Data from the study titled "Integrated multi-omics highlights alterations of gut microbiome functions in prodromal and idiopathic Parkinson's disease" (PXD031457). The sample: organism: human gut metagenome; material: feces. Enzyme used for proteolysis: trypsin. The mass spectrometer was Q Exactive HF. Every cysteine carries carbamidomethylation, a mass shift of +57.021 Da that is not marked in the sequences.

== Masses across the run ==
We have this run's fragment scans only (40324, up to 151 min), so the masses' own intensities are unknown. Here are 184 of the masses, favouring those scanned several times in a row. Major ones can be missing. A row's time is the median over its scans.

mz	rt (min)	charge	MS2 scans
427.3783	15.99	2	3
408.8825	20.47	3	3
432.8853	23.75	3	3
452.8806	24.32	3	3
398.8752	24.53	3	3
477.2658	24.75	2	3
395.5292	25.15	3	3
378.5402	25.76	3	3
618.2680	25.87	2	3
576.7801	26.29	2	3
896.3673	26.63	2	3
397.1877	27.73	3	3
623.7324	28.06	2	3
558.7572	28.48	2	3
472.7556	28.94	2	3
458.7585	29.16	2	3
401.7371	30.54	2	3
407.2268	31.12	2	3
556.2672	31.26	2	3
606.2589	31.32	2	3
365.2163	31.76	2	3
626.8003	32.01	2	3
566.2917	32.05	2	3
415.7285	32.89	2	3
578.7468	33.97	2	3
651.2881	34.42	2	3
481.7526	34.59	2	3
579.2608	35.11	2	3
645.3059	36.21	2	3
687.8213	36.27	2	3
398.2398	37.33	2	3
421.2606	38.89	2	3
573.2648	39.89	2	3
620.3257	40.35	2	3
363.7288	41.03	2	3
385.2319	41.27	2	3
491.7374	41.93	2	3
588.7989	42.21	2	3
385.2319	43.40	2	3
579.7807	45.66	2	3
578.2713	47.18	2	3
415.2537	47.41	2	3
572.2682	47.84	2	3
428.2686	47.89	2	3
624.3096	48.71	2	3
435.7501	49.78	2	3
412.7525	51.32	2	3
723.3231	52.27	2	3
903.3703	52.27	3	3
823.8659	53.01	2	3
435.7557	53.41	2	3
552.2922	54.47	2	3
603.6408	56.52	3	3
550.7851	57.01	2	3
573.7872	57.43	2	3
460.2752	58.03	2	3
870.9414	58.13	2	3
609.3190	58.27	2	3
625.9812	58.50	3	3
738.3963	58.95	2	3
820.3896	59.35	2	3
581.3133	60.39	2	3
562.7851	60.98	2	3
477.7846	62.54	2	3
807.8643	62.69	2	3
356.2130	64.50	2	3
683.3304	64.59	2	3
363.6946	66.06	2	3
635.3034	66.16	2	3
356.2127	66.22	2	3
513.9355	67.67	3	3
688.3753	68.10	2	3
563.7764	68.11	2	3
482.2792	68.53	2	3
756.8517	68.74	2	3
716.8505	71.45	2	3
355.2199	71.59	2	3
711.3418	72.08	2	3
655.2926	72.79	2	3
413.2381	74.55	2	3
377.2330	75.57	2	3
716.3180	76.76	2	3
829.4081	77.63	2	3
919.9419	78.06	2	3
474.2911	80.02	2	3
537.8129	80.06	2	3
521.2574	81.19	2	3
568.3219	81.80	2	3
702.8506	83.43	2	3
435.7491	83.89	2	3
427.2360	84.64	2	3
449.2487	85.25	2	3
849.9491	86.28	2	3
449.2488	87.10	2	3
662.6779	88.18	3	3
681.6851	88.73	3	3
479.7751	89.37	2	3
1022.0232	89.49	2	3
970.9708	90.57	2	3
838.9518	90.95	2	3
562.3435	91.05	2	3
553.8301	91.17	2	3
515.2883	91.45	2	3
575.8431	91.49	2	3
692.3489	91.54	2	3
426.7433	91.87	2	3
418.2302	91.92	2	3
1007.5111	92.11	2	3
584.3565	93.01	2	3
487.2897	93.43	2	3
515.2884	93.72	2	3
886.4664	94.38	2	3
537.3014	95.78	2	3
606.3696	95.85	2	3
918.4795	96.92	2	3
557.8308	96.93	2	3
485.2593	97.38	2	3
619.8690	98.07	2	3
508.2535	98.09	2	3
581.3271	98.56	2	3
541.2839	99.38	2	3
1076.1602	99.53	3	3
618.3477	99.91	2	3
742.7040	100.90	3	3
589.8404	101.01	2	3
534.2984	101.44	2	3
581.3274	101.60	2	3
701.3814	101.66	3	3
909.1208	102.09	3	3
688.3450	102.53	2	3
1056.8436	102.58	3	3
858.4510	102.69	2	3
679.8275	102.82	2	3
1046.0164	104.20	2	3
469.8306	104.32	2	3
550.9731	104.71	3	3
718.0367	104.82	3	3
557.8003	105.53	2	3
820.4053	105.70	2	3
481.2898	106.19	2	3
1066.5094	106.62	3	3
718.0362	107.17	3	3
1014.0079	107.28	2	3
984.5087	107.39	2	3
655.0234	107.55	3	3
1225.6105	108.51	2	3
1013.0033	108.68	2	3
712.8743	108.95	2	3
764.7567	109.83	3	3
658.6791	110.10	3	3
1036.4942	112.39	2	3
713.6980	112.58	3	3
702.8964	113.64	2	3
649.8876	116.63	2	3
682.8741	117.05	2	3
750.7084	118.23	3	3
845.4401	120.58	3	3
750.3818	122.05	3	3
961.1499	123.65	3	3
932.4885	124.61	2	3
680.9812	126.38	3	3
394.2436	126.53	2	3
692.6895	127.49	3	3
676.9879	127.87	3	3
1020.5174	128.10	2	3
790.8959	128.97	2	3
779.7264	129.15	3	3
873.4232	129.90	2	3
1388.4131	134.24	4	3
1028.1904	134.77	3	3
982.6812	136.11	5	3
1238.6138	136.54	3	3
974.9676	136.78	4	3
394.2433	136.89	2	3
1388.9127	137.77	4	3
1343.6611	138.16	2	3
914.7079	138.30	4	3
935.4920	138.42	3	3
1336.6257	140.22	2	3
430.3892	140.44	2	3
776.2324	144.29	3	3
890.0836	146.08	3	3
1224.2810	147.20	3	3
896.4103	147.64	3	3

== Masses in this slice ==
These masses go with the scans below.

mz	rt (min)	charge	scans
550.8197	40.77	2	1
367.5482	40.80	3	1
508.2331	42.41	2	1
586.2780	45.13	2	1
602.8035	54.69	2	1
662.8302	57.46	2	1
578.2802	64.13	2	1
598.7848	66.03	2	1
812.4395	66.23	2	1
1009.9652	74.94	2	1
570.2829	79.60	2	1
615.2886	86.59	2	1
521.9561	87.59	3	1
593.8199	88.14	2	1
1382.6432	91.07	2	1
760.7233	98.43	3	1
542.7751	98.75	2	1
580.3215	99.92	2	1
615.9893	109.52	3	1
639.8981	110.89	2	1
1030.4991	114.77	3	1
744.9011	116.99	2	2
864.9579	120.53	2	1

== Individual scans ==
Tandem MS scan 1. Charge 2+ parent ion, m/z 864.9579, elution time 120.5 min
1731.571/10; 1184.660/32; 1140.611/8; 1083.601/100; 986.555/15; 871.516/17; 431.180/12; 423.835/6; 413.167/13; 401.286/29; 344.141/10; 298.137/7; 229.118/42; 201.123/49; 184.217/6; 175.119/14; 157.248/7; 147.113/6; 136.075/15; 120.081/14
Fragment annotation: no assignments
Match: unassigned

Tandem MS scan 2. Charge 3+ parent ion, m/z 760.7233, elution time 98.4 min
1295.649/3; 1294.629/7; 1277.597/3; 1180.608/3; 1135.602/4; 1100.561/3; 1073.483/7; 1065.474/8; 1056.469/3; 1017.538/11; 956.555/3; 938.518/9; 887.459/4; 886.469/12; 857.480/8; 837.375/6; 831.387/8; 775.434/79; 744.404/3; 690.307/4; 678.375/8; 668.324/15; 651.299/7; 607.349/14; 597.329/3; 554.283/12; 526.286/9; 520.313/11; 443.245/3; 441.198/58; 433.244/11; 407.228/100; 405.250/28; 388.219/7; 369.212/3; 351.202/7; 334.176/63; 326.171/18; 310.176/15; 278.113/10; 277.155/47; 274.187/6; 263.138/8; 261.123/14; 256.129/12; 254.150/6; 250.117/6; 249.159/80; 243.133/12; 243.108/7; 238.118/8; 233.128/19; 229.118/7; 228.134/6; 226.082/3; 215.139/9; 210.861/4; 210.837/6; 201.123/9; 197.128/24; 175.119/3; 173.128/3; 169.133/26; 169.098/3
Fragment annotation:
y3 407.228
a2 249.159
y7 775.434
b3 334.176
int PVED 441.198
b2 277.155
a4 405.250
int VP-CO 169.133
int VP 197.128
int PY-CO 233.128
int PVE 326.171
int PVEDIN 668.324
y2 310.176
int PY 261.123
y5 607.349
int PVEDI 554.283
int PAS 256.129
y8-NH3 886.469
y9 1017.538
b4 433.244
y4 520.313
int NY 278.113
int SL 201.123
int PAS-H2O 238.118
y6 678.375
y7^2 388.219
y11 1294.629
int VE 229.118
int NQ 243.108
int NY-CO 250.117
int GVP 254.150
int IN 228.134
y8-NH3 iso1 887.459
int PASL 369.212
int PA 169.098
b10 1100.561
y8-H2O^2 443.245
int SL-CO 173.128
y10 1180.608
y11 iso1 1295.649
Match: YIGVPVEDINYNQPASLPYK
P(correct): 0.99

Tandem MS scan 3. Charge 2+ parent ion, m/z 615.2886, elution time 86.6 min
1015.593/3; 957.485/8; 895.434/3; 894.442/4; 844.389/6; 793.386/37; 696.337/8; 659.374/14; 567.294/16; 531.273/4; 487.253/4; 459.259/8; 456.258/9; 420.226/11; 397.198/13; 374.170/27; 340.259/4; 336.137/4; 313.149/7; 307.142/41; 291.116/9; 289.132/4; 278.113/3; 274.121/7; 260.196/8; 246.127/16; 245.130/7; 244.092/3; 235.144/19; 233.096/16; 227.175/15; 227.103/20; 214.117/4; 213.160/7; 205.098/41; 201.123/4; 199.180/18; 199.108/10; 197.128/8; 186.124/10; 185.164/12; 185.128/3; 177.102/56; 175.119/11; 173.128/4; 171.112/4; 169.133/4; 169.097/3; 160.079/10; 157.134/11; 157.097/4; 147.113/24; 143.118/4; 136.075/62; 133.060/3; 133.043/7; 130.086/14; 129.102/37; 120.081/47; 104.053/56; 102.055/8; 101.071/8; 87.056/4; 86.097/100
Fragment annotation:
immonium L/I 86.097
immonium M 104.053
a2 177.102
immonium F 120.081
y2 307.142
b2 205.098
y1-H2O 129.102
y6 793.386
int PEF 374.170
y1 147.113
int PE 227.103
int IC-CO 246.127
y4 567.294
int MT 233.096
y1-NH3 130.086
y6^2 397.198
y3 420.226
int TP 199.108
immonium E 102.055
y5 696.337
immonium C(cam) 133.043
int IC 274.121
b3 336.137
y7 894.442
int TP-CO 171.112
y2-H2O 289.132
int PEFI 487.253
y7 iso1 895.434
Match: GFMTPEFICK
P(correct): 0.99

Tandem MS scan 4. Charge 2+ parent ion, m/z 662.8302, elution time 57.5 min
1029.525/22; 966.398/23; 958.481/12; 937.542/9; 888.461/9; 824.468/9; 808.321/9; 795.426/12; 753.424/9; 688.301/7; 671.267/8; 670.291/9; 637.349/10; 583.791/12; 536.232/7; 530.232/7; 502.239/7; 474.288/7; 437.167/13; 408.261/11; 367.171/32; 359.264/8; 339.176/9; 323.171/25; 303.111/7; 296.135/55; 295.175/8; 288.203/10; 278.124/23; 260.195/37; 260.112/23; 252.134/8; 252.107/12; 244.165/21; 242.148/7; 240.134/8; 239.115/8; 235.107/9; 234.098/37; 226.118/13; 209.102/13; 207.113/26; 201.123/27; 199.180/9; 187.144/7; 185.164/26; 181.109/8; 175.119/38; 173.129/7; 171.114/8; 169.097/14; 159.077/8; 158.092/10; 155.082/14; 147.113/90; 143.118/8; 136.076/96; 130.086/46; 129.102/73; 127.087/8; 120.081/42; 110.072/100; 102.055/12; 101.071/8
Fragment annotation:
immonium H 110.072
immonium Y 136.076
y1 147.113
y1-H2O 129.102
b3 296.135
y1-NH3 130.086
y2 260.195
b4 367.171
int AY-CO 207.113
b3-H2O 278.124
b9 966.398
y9 1029.525
int SAYD 437.167
int HA 209.102
y8 958.481
y7 795.426
y10^2 583.791
y5 637.349
a4 339.176
int AY 235.107
b7-H2O 670.291
int HA-CO 181.109
b2 159.077
int TH 239.115
y3 359.264
b5 530.232
a5 502.239
b7 688.301
y4 474.288
Match: GTHAYSAYDVIK
P(correct): 0.99

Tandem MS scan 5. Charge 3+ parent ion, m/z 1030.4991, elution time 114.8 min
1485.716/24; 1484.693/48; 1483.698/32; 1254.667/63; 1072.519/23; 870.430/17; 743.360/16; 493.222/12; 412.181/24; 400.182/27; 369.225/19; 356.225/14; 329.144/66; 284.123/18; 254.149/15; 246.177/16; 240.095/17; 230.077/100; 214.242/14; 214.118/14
Fragment annotation:
b2 230.077
b3 329.144
y13 iso1 1484.693
y13 1483.698
b4 400.182
int PADQ 412.181
y13 iso2 1485.716
y9 1072.519
int PAD 284.123
y7 870.430
y2 246.177
int GPV 254.149
int NV 214.118
y3-H2O 356.225
Match: DNVAFSQGPVIEQFAPADQTTSDFFQVK picked at isotope +3
P(correct): 0.90

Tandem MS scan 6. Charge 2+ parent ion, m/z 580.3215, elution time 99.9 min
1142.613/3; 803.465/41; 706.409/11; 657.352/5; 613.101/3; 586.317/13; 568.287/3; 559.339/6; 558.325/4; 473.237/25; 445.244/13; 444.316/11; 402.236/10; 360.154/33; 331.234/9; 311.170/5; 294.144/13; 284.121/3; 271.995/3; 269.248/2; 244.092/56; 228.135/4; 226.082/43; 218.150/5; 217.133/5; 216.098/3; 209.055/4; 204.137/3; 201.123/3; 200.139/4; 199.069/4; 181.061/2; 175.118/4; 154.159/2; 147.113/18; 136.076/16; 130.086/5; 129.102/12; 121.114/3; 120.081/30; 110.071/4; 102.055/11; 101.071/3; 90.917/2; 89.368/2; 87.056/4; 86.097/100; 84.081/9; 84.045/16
Fragment annotation:
immonium L/I 86.097
b2 244.092
b2-H2O 226.082
y7 803.465
int PFD 360.154
immonium F 120.081
int IPFD 473.237
y1 147.113
immonium E-H2O 84.045
int PFDLL 586.317
y1-H2O 129.102
a1 102.055
y6 706.409
y4 444.316
y7^2 402.236
immonium K-NH3 84.081
y3 331.234
y5 559.339
y1-NH3 130.086
y2 218.150
int PFDLLA 657.352
int NI 228.135
y2-H2O 200.139
immonium N 87.056
a2 216.098
y2-NH3 201.123
Match: ENIPFDLLAK
P(correct): 0.99

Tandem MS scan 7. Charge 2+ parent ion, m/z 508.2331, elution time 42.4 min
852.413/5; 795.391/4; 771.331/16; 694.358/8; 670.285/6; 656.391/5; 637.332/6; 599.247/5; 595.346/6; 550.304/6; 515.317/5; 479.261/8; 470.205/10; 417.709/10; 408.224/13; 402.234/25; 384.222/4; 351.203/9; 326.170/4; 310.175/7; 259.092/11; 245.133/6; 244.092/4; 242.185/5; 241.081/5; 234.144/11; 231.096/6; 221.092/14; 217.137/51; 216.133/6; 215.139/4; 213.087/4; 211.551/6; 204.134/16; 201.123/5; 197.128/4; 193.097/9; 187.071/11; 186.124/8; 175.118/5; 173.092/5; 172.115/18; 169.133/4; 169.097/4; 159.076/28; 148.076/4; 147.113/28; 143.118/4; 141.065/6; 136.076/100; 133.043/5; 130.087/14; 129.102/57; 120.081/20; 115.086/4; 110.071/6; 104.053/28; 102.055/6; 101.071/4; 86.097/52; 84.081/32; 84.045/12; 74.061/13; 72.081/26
Fragment annotation:
immonium Y 136.076
y1-H2O 129.102
immonium L/I 86.097
a2 217.137
immonium K-NH3 84.081
immonium M 104.053
y1 147.113
y6 771.331
y1-NH3 130.087
immonium T 74.061
immonium E-H2O 84.045
y3 470.205
y2 310.175
b2 245.133
y5 670.285
immonium E 102.055
immonium C(cam) 133.043
y4 599.247
Match: MLTAECYK
P(correct): 0.99

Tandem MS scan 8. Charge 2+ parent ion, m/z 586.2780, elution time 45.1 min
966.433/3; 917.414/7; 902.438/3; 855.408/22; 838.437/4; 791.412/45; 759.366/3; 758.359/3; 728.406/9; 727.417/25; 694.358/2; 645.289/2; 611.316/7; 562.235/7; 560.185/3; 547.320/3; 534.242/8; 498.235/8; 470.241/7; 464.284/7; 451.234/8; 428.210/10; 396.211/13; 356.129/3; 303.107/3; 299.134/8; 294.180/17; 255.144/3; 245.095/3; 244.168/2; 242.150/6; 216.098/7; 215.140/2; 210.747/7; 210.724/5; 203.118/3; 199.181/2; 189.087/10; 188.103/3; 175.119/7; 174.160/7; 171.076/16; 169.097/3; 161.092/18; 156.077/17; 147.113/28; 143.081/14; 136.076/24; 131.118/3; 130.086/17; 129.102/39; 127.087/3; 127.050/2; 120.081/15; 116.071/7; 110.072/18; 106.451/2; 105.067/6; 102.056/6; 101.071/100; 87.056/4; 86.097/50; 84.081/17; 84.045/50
Fragment annotation:
immonium Q 101.071
immonium L/I 86.097
immonium Q-NH3 84.045
y7-CH4SO 791.412
y1-H2O 129.102
y1 147.113
y7 855.408
a2 161.092
y1-NH3 130.086
y2 294.180
immonium K-NH3 84.081
b2-H2O 171.076
immonium F 120.081
y7-CH4SO^2 396.211
y7^2 428.210
b2 189.087
b3-H2O 299.134
int PM(ox)M(ox)GI 562.235
y4 464.284
y5 611.316
y8-NH3 966.433
y6 758.359
y5-CH4SO 547.320
y6-CH4SO 694.358
Match: TSQPM(ox)M(ox)GIFK
P(correct): 0.99

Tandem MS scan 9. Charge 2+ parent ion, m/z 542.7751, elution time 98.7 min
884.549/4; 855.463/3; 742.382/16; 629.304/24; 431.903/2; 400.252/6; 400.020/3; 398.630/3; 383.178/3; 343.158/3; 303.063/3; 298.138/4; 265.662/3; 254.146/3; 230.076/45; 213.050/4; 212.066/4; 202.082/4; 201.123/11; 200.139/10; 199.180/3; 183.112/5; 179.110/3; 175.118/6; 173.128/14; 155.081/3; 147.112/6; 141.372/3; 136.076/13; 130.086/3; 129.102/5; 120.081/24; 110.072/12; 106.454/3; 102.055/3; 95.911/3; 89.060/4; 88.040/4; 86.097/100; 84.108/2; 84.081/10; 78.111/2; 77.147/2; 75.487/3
Fragment annotation:
immonium L/I 86.097
b2 230.076
immonium F 120.081
y5 629.304
y6 742.382
int LS-CO 173.128
immonium Y 136.076
int LS 201.123
y1 175.118
int LS-H2O 183.112
b2-NH3 213.050
b2-H2O 212.066
a2 202.082
a1 88.040
b3 343.158
y7 855.463
Match: DNLLSYFGR
P(correct): 0.80

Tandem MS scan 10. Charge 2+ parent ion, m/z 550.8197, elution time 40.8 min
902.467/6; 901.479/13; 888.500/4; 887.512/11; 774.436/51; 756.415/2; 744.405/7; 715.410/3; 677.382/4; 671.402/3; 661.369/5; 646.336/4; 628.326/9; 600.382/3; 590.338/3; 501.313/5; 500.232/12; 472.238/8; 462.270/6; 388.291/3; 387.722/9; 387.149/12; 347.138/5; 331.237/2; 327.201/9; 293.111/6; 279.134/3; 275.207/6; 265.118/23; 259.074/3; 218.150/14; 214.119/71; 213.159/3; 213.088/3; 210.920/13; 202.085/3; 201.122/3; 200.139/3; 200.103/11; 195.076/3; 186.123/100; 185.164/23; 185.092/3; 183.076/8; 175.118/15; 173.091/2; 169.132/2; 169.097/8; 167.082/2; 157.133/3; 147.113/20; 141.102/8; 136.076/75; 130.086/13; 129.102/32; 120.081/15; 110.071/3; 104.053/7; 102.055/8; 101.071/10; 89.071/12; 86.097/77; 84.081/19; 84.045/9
Fragment annotation:
a2 186.123
immonium L/I 86.097
b2 214.119
y7 774.436
y1-H2O 129.102
int VI-CO 185.164
y1 147.113
immonium K-NH3 84.081
y1-NH3 130.086
int PSSD 387.149
int PSSDL 500.232
y8 887.512
int PSSDLK 628.326
b3 327.201
y7^2 387.722
y2 275.207
y8 iso1 888.500
y6 677.382
int PS 185.092
y3 388.291
int VI 213.159
y7-H2O 756.415
int PS-H2O 167.082
Match: NVIPSSDLKK
P(correct): 0.99

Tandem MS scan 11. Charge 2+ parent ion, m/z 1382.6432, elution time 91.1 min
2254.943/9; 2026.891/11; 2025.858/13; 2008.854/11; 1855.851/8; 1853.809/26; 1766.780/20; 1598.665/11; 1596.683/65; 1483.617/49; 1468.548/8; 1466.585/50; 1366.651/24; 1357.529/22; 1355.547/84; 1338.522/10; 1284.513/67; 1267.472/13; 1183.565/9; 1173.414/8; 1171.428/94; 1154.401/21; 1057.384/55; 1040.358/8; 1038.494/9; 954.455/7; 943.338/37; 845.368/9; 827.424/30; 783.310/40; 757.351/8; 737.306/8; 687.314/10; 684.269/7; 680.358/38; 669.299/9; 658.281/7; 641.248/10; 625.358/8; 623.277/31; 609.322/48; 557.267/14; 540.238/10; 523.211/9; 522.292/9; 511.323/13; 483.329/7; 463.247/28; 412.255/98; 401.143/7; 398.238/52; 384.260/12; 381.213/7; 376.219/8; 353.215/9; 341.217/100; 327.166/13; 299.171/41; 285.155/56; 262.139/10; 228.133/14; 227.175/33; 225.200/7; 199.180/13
Fragment annotation: no assignments
Match: no reliable match

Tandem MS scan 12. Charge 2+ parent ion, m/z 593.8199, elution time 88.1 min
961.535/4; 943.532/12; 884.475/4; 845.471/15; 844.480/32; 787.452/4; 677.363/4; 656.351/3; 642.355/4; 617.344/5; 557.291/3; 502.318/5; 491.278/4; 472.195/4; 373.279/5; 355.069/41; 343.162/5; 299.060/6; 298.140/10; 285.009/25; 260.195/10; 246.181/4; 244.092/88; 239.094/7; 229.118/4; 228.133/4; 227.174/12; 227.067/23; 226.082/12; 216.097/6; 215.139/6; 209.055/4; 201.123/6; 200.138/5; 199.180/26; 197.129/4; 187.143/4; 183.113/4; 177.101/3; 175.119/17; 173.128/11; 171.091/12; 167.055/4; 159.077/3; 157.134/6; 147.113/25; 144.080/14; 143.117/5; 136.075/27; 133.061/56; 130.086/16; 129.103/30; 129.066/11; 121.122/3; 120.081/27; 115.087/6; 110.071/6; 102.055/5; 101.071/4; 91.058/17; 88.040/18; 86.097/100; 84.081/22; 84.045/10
Fragment annotation:
immonium L/I 86.097
b2 244.092
y8 844.480
y1-H2O 129.103
int LL-CO 199.180
y1 147.113
b2-NH3 227.067
immonium K-NH3 84.081
a1 88.040
y1-NH3 130.086
y8 iso1 845.471
y9 943.532
int LL 227.174
b2-H2O 226.082
immonium E-H2O 84.045
y2 260.195
a2 216.097
int LD-CO 201.123
y3 373.279
y5 617.344
b3 343.162
y4 502.318
immonium E 102.055
int QV-CO 200.138
immonium Q 101.071
int LD 229.118
y7 787.452
int QV 228.133
Match: DQVGGLDELLK
P(correct): 0.99

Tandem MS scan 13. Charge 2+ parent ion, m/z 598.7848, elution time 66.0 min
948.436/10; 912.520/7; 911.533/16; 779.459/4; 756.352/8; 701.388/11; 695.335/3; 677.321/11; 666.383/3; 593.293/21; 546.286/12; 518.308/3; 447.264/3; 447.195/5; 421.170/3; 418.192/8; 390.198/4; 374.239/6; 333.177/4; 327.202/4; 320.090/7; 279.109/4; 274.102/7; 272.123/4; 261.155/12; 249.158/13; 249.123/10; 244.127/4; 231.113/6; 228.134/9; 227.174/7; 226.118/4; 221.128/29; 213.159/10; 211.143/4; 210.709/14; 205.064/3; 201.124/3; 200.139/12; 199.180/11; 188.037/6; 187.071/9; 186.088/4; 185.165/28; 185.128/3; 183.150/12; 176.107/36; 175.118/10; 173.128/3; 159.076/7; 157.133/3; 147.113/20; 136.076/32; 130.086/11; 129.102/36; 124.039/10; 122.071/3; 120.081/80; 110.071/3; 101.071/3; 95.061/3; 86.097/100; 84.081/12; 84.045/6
Fragment annotation:
immonium L/I 86.097
immonium F 120.081
y1-H2O 129.102
a2 221.128
y1 147.113
int LN-CO 200.139
y2 261.155
immonium K-NH3 84.081
y5 546.286
y6 677.321
y1-NH3 130.086
y9 948.436
b2 249.123
int LN 228.134
int TGD 274.102
int TG 159.076
y3 374.239
b2-H2O 231.113
int GDV 272.123
y2-NH3 244.127
b4 421.170
Match: FTGDVMGDLNK
P(correct): 0.99

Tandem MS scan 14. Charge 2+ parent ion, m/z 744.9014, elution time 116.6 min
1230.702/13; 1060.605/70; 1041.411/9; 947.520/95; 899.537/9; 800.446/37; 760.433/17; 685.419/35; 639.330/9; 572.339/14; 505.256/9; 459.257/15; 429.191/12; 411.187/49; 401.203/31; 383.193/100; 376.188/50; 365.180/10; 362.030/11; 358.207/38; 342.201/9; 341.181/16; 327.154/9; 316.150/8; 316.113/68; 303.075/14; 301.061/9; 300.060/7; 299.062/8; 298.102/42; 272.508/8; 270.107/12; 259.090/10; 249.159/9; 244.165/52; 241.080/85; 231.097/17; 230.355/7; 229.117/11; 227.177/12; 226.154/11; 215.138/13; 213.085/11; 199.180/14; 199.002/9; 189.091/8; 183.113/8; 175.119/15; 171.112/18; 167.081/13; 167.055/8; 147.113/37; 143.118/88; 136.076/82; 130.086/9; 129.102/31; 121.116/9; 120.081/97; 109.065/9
Fragment annotation:
immonium F 120.081
y8 947.520
int GI-CO 143.118
b2-H2O 241.080
y9 1060.605
b3 316.113
y2 244.165
int IFD 376.188
b4-H2O 411.187
b3-H2O 298.102
y3 358.207
y1 147.113
y7 800.446
y6 685.419
a4 401.203
y1-H2O 129.102
int GI 171.112
a2 231.097
y3-NH3 341.181
y4 459.257
y5 572.339
int II-CO 199.180
y11 1230.702
int LT 215.138
int II 227.177
b4 429.191
int DL 229.117
y2-H2O 226.154
b2 259.090
y1-NH3 130.086
int DLL 342.201
Match: EEGIIFDLLTNPK
P(correct): 0.99

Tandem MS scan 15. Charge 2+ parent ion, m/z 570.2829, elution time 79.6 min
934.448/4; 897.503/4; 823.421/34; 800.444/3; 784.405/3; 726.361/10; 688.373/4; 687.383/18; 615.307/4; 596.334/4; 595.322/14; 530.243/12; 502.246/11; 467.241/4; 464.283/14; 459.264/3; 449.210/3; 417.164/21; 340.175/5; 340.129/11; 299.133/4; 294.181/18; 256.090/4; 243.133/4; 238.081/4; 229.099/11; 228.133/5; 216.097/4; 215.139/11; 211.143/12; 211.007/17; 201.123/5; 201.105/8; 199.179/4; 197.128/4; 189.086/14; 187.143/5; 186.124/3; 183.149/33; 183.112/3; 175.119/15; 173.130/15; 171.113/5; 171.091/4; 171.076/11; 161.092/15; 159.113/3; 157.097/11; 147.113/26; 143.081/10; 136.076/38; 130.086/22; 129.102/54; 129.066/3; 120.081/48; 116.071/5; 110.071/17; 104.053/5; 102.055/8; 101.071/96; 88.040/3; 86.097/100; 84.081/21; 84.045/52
Compared with scan 8, the neutral mass is about 31.99 Da lighter. The peaks in common include scan 8's b2, y1, y2 and y4. Shifted by that mass: that scan's y6 to 726.361, y7 to 823.421.
Fragment annotation:
immonium L/I 86.097
immonium Q 101.071
y1-H2O 129.102
immonium Q-NH3 84.045
immonium F 120.081
y7 823.421
y1 147.113
y1-NH3 130.086
int PMMG 417.164
immonium K-NH3 84.081
y2 294.181
a2 161.092
b2 189.086
y5 595.322
y4 464.283
int PMMGI 530.243
b2-H2O 171.076
y6 726.361
immonium M 104.053
b3-H2O 299.133
y8-NH3 934.448
y5 iso1 596.334
Match: TSQPMMGIFK
P(correct): 0.99

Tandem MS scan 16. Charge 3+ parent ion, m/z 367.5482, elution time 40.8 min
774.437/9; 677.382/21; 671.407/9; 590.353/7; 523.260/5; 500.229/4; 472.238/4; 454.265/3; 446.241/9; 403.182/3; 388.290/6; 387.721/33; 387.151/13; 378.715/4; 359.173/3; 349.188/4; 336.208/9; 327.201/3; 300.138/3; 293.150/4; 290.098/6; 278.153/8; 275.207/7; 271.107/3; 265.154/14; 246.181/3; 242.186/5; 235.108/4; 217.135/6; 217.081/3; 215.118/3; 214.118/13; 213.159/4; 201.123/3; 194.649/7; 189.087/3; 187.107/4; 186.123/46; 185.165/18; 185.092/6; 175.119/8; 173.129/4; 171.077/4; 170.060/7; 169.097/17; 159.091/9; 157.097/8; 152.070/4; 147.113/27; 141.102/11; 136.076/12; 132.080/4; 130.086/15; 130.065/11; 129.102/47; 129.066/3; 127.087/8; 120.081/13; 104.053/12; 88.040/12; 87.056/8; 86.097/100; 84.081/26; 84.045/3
Same neutral mass as scan 10, in a different charge state and at about the same time. Shared peaks include scan 10's b2, b3, y1, y2, y3, y6, y7 and y7^2.
Fragment annotation:
immonium L/I 86.097
y1-H2O 129.102
a2 186.123
y7^2 387.721
y1 147.113
immonium K-NH3 84.081
y6 677.382
int VI-CO 185.165
y1-NH3 130.086
b2 214.118
int PSSD 387.151
immonium D 88.040
y7 774.437
a1 87.056
int PS-CO 157.097
y5 590.353
y2 275.207
y3^2 194.649
int PS 185.092
y3 388.290
int SSD 290.098
int LK 242.186
y7-H2O^2 378.715
int PSSDL 500.229
int VI 213.159
b2 iso1 215.118
b3 327.201
int SSDL 403.182
Match: NVIPSSDLKK
P(correct): 0.99

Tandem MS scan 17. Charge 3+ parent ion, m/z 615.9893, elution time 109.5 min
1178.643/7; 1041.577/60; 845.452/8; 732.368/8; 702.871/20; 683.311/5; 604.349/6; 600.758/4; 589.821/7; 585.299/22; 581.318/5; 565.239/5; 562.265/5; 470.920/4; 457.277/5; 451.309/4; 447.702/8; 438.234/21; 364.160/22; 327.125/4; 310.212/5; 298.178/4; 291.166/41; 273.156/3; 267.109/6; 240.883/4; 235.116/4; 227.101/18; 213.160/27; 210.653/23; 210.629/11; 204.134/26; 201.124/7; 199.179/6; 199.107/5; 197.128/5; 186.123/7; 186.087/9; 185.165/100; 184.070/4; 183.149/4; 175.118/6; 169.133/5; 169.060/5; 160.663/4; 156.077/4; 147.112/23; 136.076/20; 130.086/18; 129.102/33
Fragment annotation:
a2 185.165
y9 1041.577
y3 291.166
y1-H2O 129.102
b2 213.160
y2 204.134
y1 147.112
int PEH 364.160
y5 585.299
y4 438.234
y12^2 702.871
int PE 227.101
y1-NH3 130.086
y6 732.368
y7 845.452
y10^2 589.821
y2-H2O 186.123
y10 1178.643
int PVLFF 604.349
int EH 267.109
int PV 197.128
int PE-CO 199.107
int PVLF 457.277
int PVL 310.212
int PV-CO 169.133
int NDP 327.125
int HP 235.116
y3-H2O 273.156
Match: IVNDPEHPVLFFFSGK
P(correct): 0.99

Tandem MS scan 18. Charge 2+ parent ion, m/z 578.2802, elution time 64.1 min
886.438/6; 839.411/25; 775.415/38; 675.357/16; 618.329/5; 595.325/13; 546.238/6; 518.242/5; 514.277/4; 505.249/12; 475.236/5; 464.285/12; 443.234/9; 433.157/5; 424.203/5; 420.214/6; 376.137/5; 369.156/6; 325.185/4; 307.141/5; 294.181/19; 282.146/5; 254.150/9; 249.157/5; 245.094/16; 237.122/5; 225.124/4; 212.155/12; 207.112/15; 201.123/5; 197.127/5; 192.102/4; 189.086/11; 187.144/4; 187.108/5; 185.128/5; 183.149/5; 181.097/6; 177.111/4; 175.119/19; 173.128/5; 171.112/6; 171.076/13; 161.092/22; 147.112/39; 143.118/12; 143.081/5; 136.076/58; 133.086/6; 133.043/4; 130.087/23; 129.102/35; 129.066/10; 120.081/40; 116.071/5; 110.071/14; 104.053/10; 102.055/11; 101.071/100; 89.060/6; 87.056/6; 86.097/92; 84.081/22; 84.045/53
Compared with scan 8, the neutral mass is about 16.00 Da lighter. Shared peaks include that scan's b2, y1, y2 and y4. Shifted by that mass, divided by the ion's charge: scan 8's y5 to 595.325, y7 to 839.411, y7^2 to 420.214.
Fragment annotation:
immonium Q 101.071
immonium L/I 86.097
immonium Q-NH3 84.045
immonium F 120.081
y1 147.112
y7-CH4SO 775.415
y1-H2O 129.102
y7 839.411
y1-NH3 130.087
immonium K-NH3 84.081
a2 161.092
y2 294.181
y5 595.325
b2-H2O 171.076
y4 464.285
b2 189.086
immonium M 104.053
int PM(ox)MGI 546.238
y7^2 420.214
int PM(ox)M 376.137
int PM(ox)MG 433.157
Match: TSQPM(ox)MGIFK
P(correct): 0.95

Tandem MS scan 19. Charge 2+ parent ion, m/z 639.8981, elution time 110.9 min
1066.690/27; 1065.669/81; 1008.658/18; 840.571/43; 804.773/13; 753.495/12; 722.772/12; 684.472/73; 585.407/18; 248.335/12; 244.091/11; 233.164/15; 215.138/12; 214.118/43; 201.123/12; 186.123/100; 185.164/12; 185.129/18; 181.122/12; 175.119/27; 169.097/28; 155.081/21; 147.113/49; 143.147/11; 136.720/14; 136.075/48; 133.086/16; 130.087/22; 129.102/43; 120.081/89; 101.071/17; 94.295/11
Fragment annotation:
a2 186.123
y11 1065.669
y6 684.472
y8 840.571
b2 214.118
int PA 169.097
y1 175.119
int GP 155.081
y5 585.407
y10 1008.658
int IA 185.129
Match: NVGPAGVVIAIIR
P(correct): 0.99

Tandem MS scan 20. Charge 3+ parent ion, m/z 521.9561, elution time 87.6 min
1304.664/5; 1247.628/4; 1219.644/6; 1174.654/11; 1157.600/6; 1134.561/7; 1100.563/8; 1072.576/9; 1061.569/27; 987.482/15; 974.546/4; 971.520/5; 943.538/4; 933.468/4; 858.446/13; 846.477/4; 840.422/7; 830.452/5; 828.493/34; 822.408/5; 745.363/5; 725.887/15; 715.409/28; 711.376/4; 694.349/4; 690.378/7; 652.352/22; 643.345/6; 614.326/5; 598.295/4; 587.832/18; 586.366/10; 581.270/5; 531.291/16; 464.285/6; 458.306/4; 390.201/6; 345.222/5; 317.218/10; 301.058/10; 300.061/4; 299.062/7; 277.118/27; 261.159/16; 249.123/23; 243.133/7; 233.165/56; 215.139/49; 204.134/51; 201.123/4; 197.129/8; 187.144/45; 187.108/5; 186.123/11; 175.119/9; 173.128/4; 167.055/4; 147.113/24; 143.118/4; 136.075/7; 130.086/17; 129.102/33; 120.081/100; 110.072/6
Fragment annotation:
immonium F 120.081
a2 233.165
y2 204.134
int EI-CO 215.139
y1-H2O 129.102
int FE 277.118
y9 1061.569
y1 147.113
int FE-CO 249.123
y11^2 652.352
y10^2 587.832
y1-NH3 130.086
y9^2 531.291
b2 261.159
y12^2 725.887
y2-H2O 186.123
y10 1174.654
y3 317.218
a9 1072.576
b9 1100.563
y6 690.378
int EI 243.133
a10 1219.644
y11-H2O^2 643.345
y4 464.285
b3 390.201
y2-NH3 187.108
b8 971.520
int IS 201.123
b10 1247.628
y7 846.477
int IS-CO 173.128
y8 974.546
a8 943.538
Match: IFEISQRPEFLGK
P(correct): 0.99

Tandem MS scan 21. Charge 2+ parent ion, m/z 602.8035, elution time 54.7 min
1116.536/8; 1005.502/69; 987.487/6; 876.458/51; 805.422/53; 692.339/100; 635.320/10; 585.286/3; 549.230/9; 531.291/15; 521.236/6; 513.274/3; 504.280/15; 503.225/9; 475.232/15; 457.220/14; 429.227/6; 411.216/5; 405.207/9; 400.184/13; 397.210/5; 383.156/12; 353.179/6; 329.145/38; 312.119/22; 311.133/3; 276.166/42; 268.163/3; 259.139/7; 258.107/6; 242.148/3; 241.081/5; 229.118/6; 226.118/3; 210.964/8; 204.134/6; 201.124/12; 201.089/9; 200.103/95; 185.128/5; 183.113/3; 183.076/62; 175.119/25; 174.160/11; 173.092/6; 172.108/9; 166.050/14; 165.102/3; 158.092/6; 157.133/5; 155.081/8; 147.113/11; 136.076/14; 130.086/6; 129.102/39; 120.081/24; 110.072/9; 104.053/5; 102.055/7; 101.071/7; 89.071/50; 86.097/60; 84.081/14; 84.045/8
Fragment annotation:
y6 692.339
b2 200.103
y9 1005.502
b2-NH3 183.076
immonium L/I 86.097
y7 805.422
y8 876.458
y2 276.166
b3 329.145
y1 175.119
b3-NH3 312.119
y4 504.280
b4 400.184
int VE-CO 201.124
b4-NH3 383.156
y5 635.320
int EA 201.089
y3 405.207
a2 172.108
y10-NH3 1116.536
immonium E-H2O 84.045
immonium Q 101.071
immonium E 102.055
y2-NH3 259.139
int QE 258.107
y9-H2O 987.487
y1-NH3 158.092
int VE 229.118
int EA-CO 173.092
int AL-CO 157.133
int AL 185.128
immonium M 104.053
int ALG 242.148
b3-H2O 311.133
Match: AQEALGMVETR
P(correct): 0.99

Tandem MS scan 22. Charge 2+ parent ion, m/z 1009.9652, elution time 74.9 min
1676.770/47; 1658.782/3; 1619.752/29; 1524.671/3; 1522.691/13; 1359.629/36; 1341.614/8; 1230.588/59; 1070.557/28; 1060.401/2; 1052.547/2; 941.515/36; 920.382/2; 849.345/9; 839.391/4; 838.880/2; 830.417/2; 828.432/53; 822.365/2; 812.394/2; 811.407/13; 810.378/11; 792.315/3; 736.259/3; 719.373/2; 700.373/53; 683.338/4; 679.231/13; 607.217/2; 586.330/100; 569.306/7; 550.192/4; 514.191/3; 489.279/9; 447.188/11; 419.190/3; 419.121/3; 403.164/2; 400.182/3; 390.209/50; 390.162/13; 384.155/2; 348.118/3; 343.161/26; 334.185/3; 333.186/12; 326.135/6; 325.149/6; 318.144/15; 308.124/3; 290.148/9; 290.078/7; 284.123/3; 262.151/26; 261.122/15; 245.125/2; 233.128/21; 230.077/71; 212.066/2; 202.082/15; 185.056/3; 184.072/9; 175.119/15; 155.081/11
Fragment annotation:
y6 586.330
b2 230.077
y11 1230.588
y8 828.432
y7 700.373
y4 390.209
y15 1676.770
y9 941.515
y12 1359.629
y14 1619.752
y10 1070.557
b3 343.161
y2 262.151
int PY-CO 233.128
int PY 261.122
int GPY 318.144
y1 175.119
a2 202.082
y13 1522.691
y8-NH3 811.407
int PYE 390.162
int PYECE 679.231
y3 333.186
y14^2 810.378
int GP 155.081
int GPYE 447.188
y5 489.279
y12-H2O 1341.614
y6-NH3 569.306
int EC 290.078
b3-H2O 325.149
b3-NH3 326.135
int PYEC 550.192
y15^2 iso1 839.391
b4 400.182
int ECE 419.121
int PYECEI 792.315
y3 iso1 334.185
b2-H2O 212.066
y10-H2O 1052.547
y15^2 838.880
y2-NH3 245.125
int CEI 403.164
b9-H2O 1060.401
Match: NDIGPYECEIQNPVGASR
P(correct): 0.99

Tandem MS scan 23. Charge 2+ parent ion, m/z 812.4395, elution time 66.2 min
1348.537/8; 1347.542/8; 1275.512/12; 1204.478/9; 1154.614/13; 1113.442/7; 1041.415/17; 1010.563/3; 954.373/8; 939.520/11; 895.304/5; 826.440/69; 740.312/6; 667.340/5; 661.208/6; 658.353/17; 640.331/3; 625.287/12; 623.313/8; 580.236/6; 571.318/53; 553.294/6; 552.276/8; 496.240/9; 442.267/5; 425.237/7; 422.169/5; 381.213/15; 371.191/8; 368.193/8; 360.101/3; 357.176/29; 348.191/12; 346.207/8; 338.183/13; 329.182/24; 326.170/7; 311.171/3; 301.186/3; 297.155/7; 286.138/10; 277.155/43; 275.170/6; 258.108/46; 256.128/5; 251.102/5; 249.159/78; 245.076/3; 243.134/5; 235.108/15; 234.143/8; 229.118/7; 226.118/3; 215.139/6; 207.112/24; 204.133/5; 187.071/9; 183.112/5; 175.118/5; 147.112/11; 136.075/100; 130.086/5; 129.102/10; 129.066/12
Fragment annotation:
y10 826.440
y7 571.318
b3 258.108
b4 357.176
y4-NH3 329.182
y8 658.353
y14 1154.614
b2 129.066
y1 147.112
y11 939.520
y1-H2O 129.102
int GEV 286.138
int PGAAA 368.193
y4 346.207
int PGAA 297.155
y3 275.170
int PAS 256.128
y2 204.133
b8-H2O 667.340
y1-NH3 130.086
int PGA 226.118
y12 1010.563
Match: AGEVIGSALPASPGAAAGK
P(correct): 0.99

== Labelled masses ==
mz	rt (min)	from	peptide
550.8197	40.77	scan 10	NVIPSSDLKK
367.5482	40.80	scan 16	NVIPSSDLKK
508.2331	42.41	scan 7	MLTAECYK
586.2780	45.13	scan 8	TSQPM(ox)M(ox)GIFK
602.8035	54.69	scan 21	AQEALGMVETR
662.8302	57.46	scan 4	GTHAYSAYDVIK
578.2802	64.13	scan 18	TSQPM(ox)MGIFK
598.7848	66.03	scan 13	FTGDVMGDLNK
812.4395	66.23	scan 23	AGEVIGSALPASPGAAAGK
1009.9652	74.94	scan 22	NDIGPYECEIQNPVGASR
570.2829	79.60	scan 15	TSQPMMGIFK
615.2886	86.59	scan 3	GFMTPEFICK
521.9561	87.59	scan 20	IFEISQRPEFLGK
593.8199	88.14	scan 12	DQVGGLDELLK
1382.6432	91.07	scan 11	not assigned
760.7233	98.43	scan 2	YIGVPVEDINYNQPASLPYK
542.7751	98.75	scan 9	DNLLSYFGR (uncertain)
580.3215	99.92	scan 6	ENIPFDLLAK
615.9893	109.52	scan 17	IVNDPEHPVLFFFSGK
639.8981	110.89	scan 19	NVGPAGVVIAIIR
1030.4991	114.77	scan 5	DNVAFSQGPVIEQFAPADQTTSDFFQVK picked at isotope +3
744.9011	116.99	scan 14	EEGIIFDLLTNPK
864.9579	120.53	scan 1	not assigned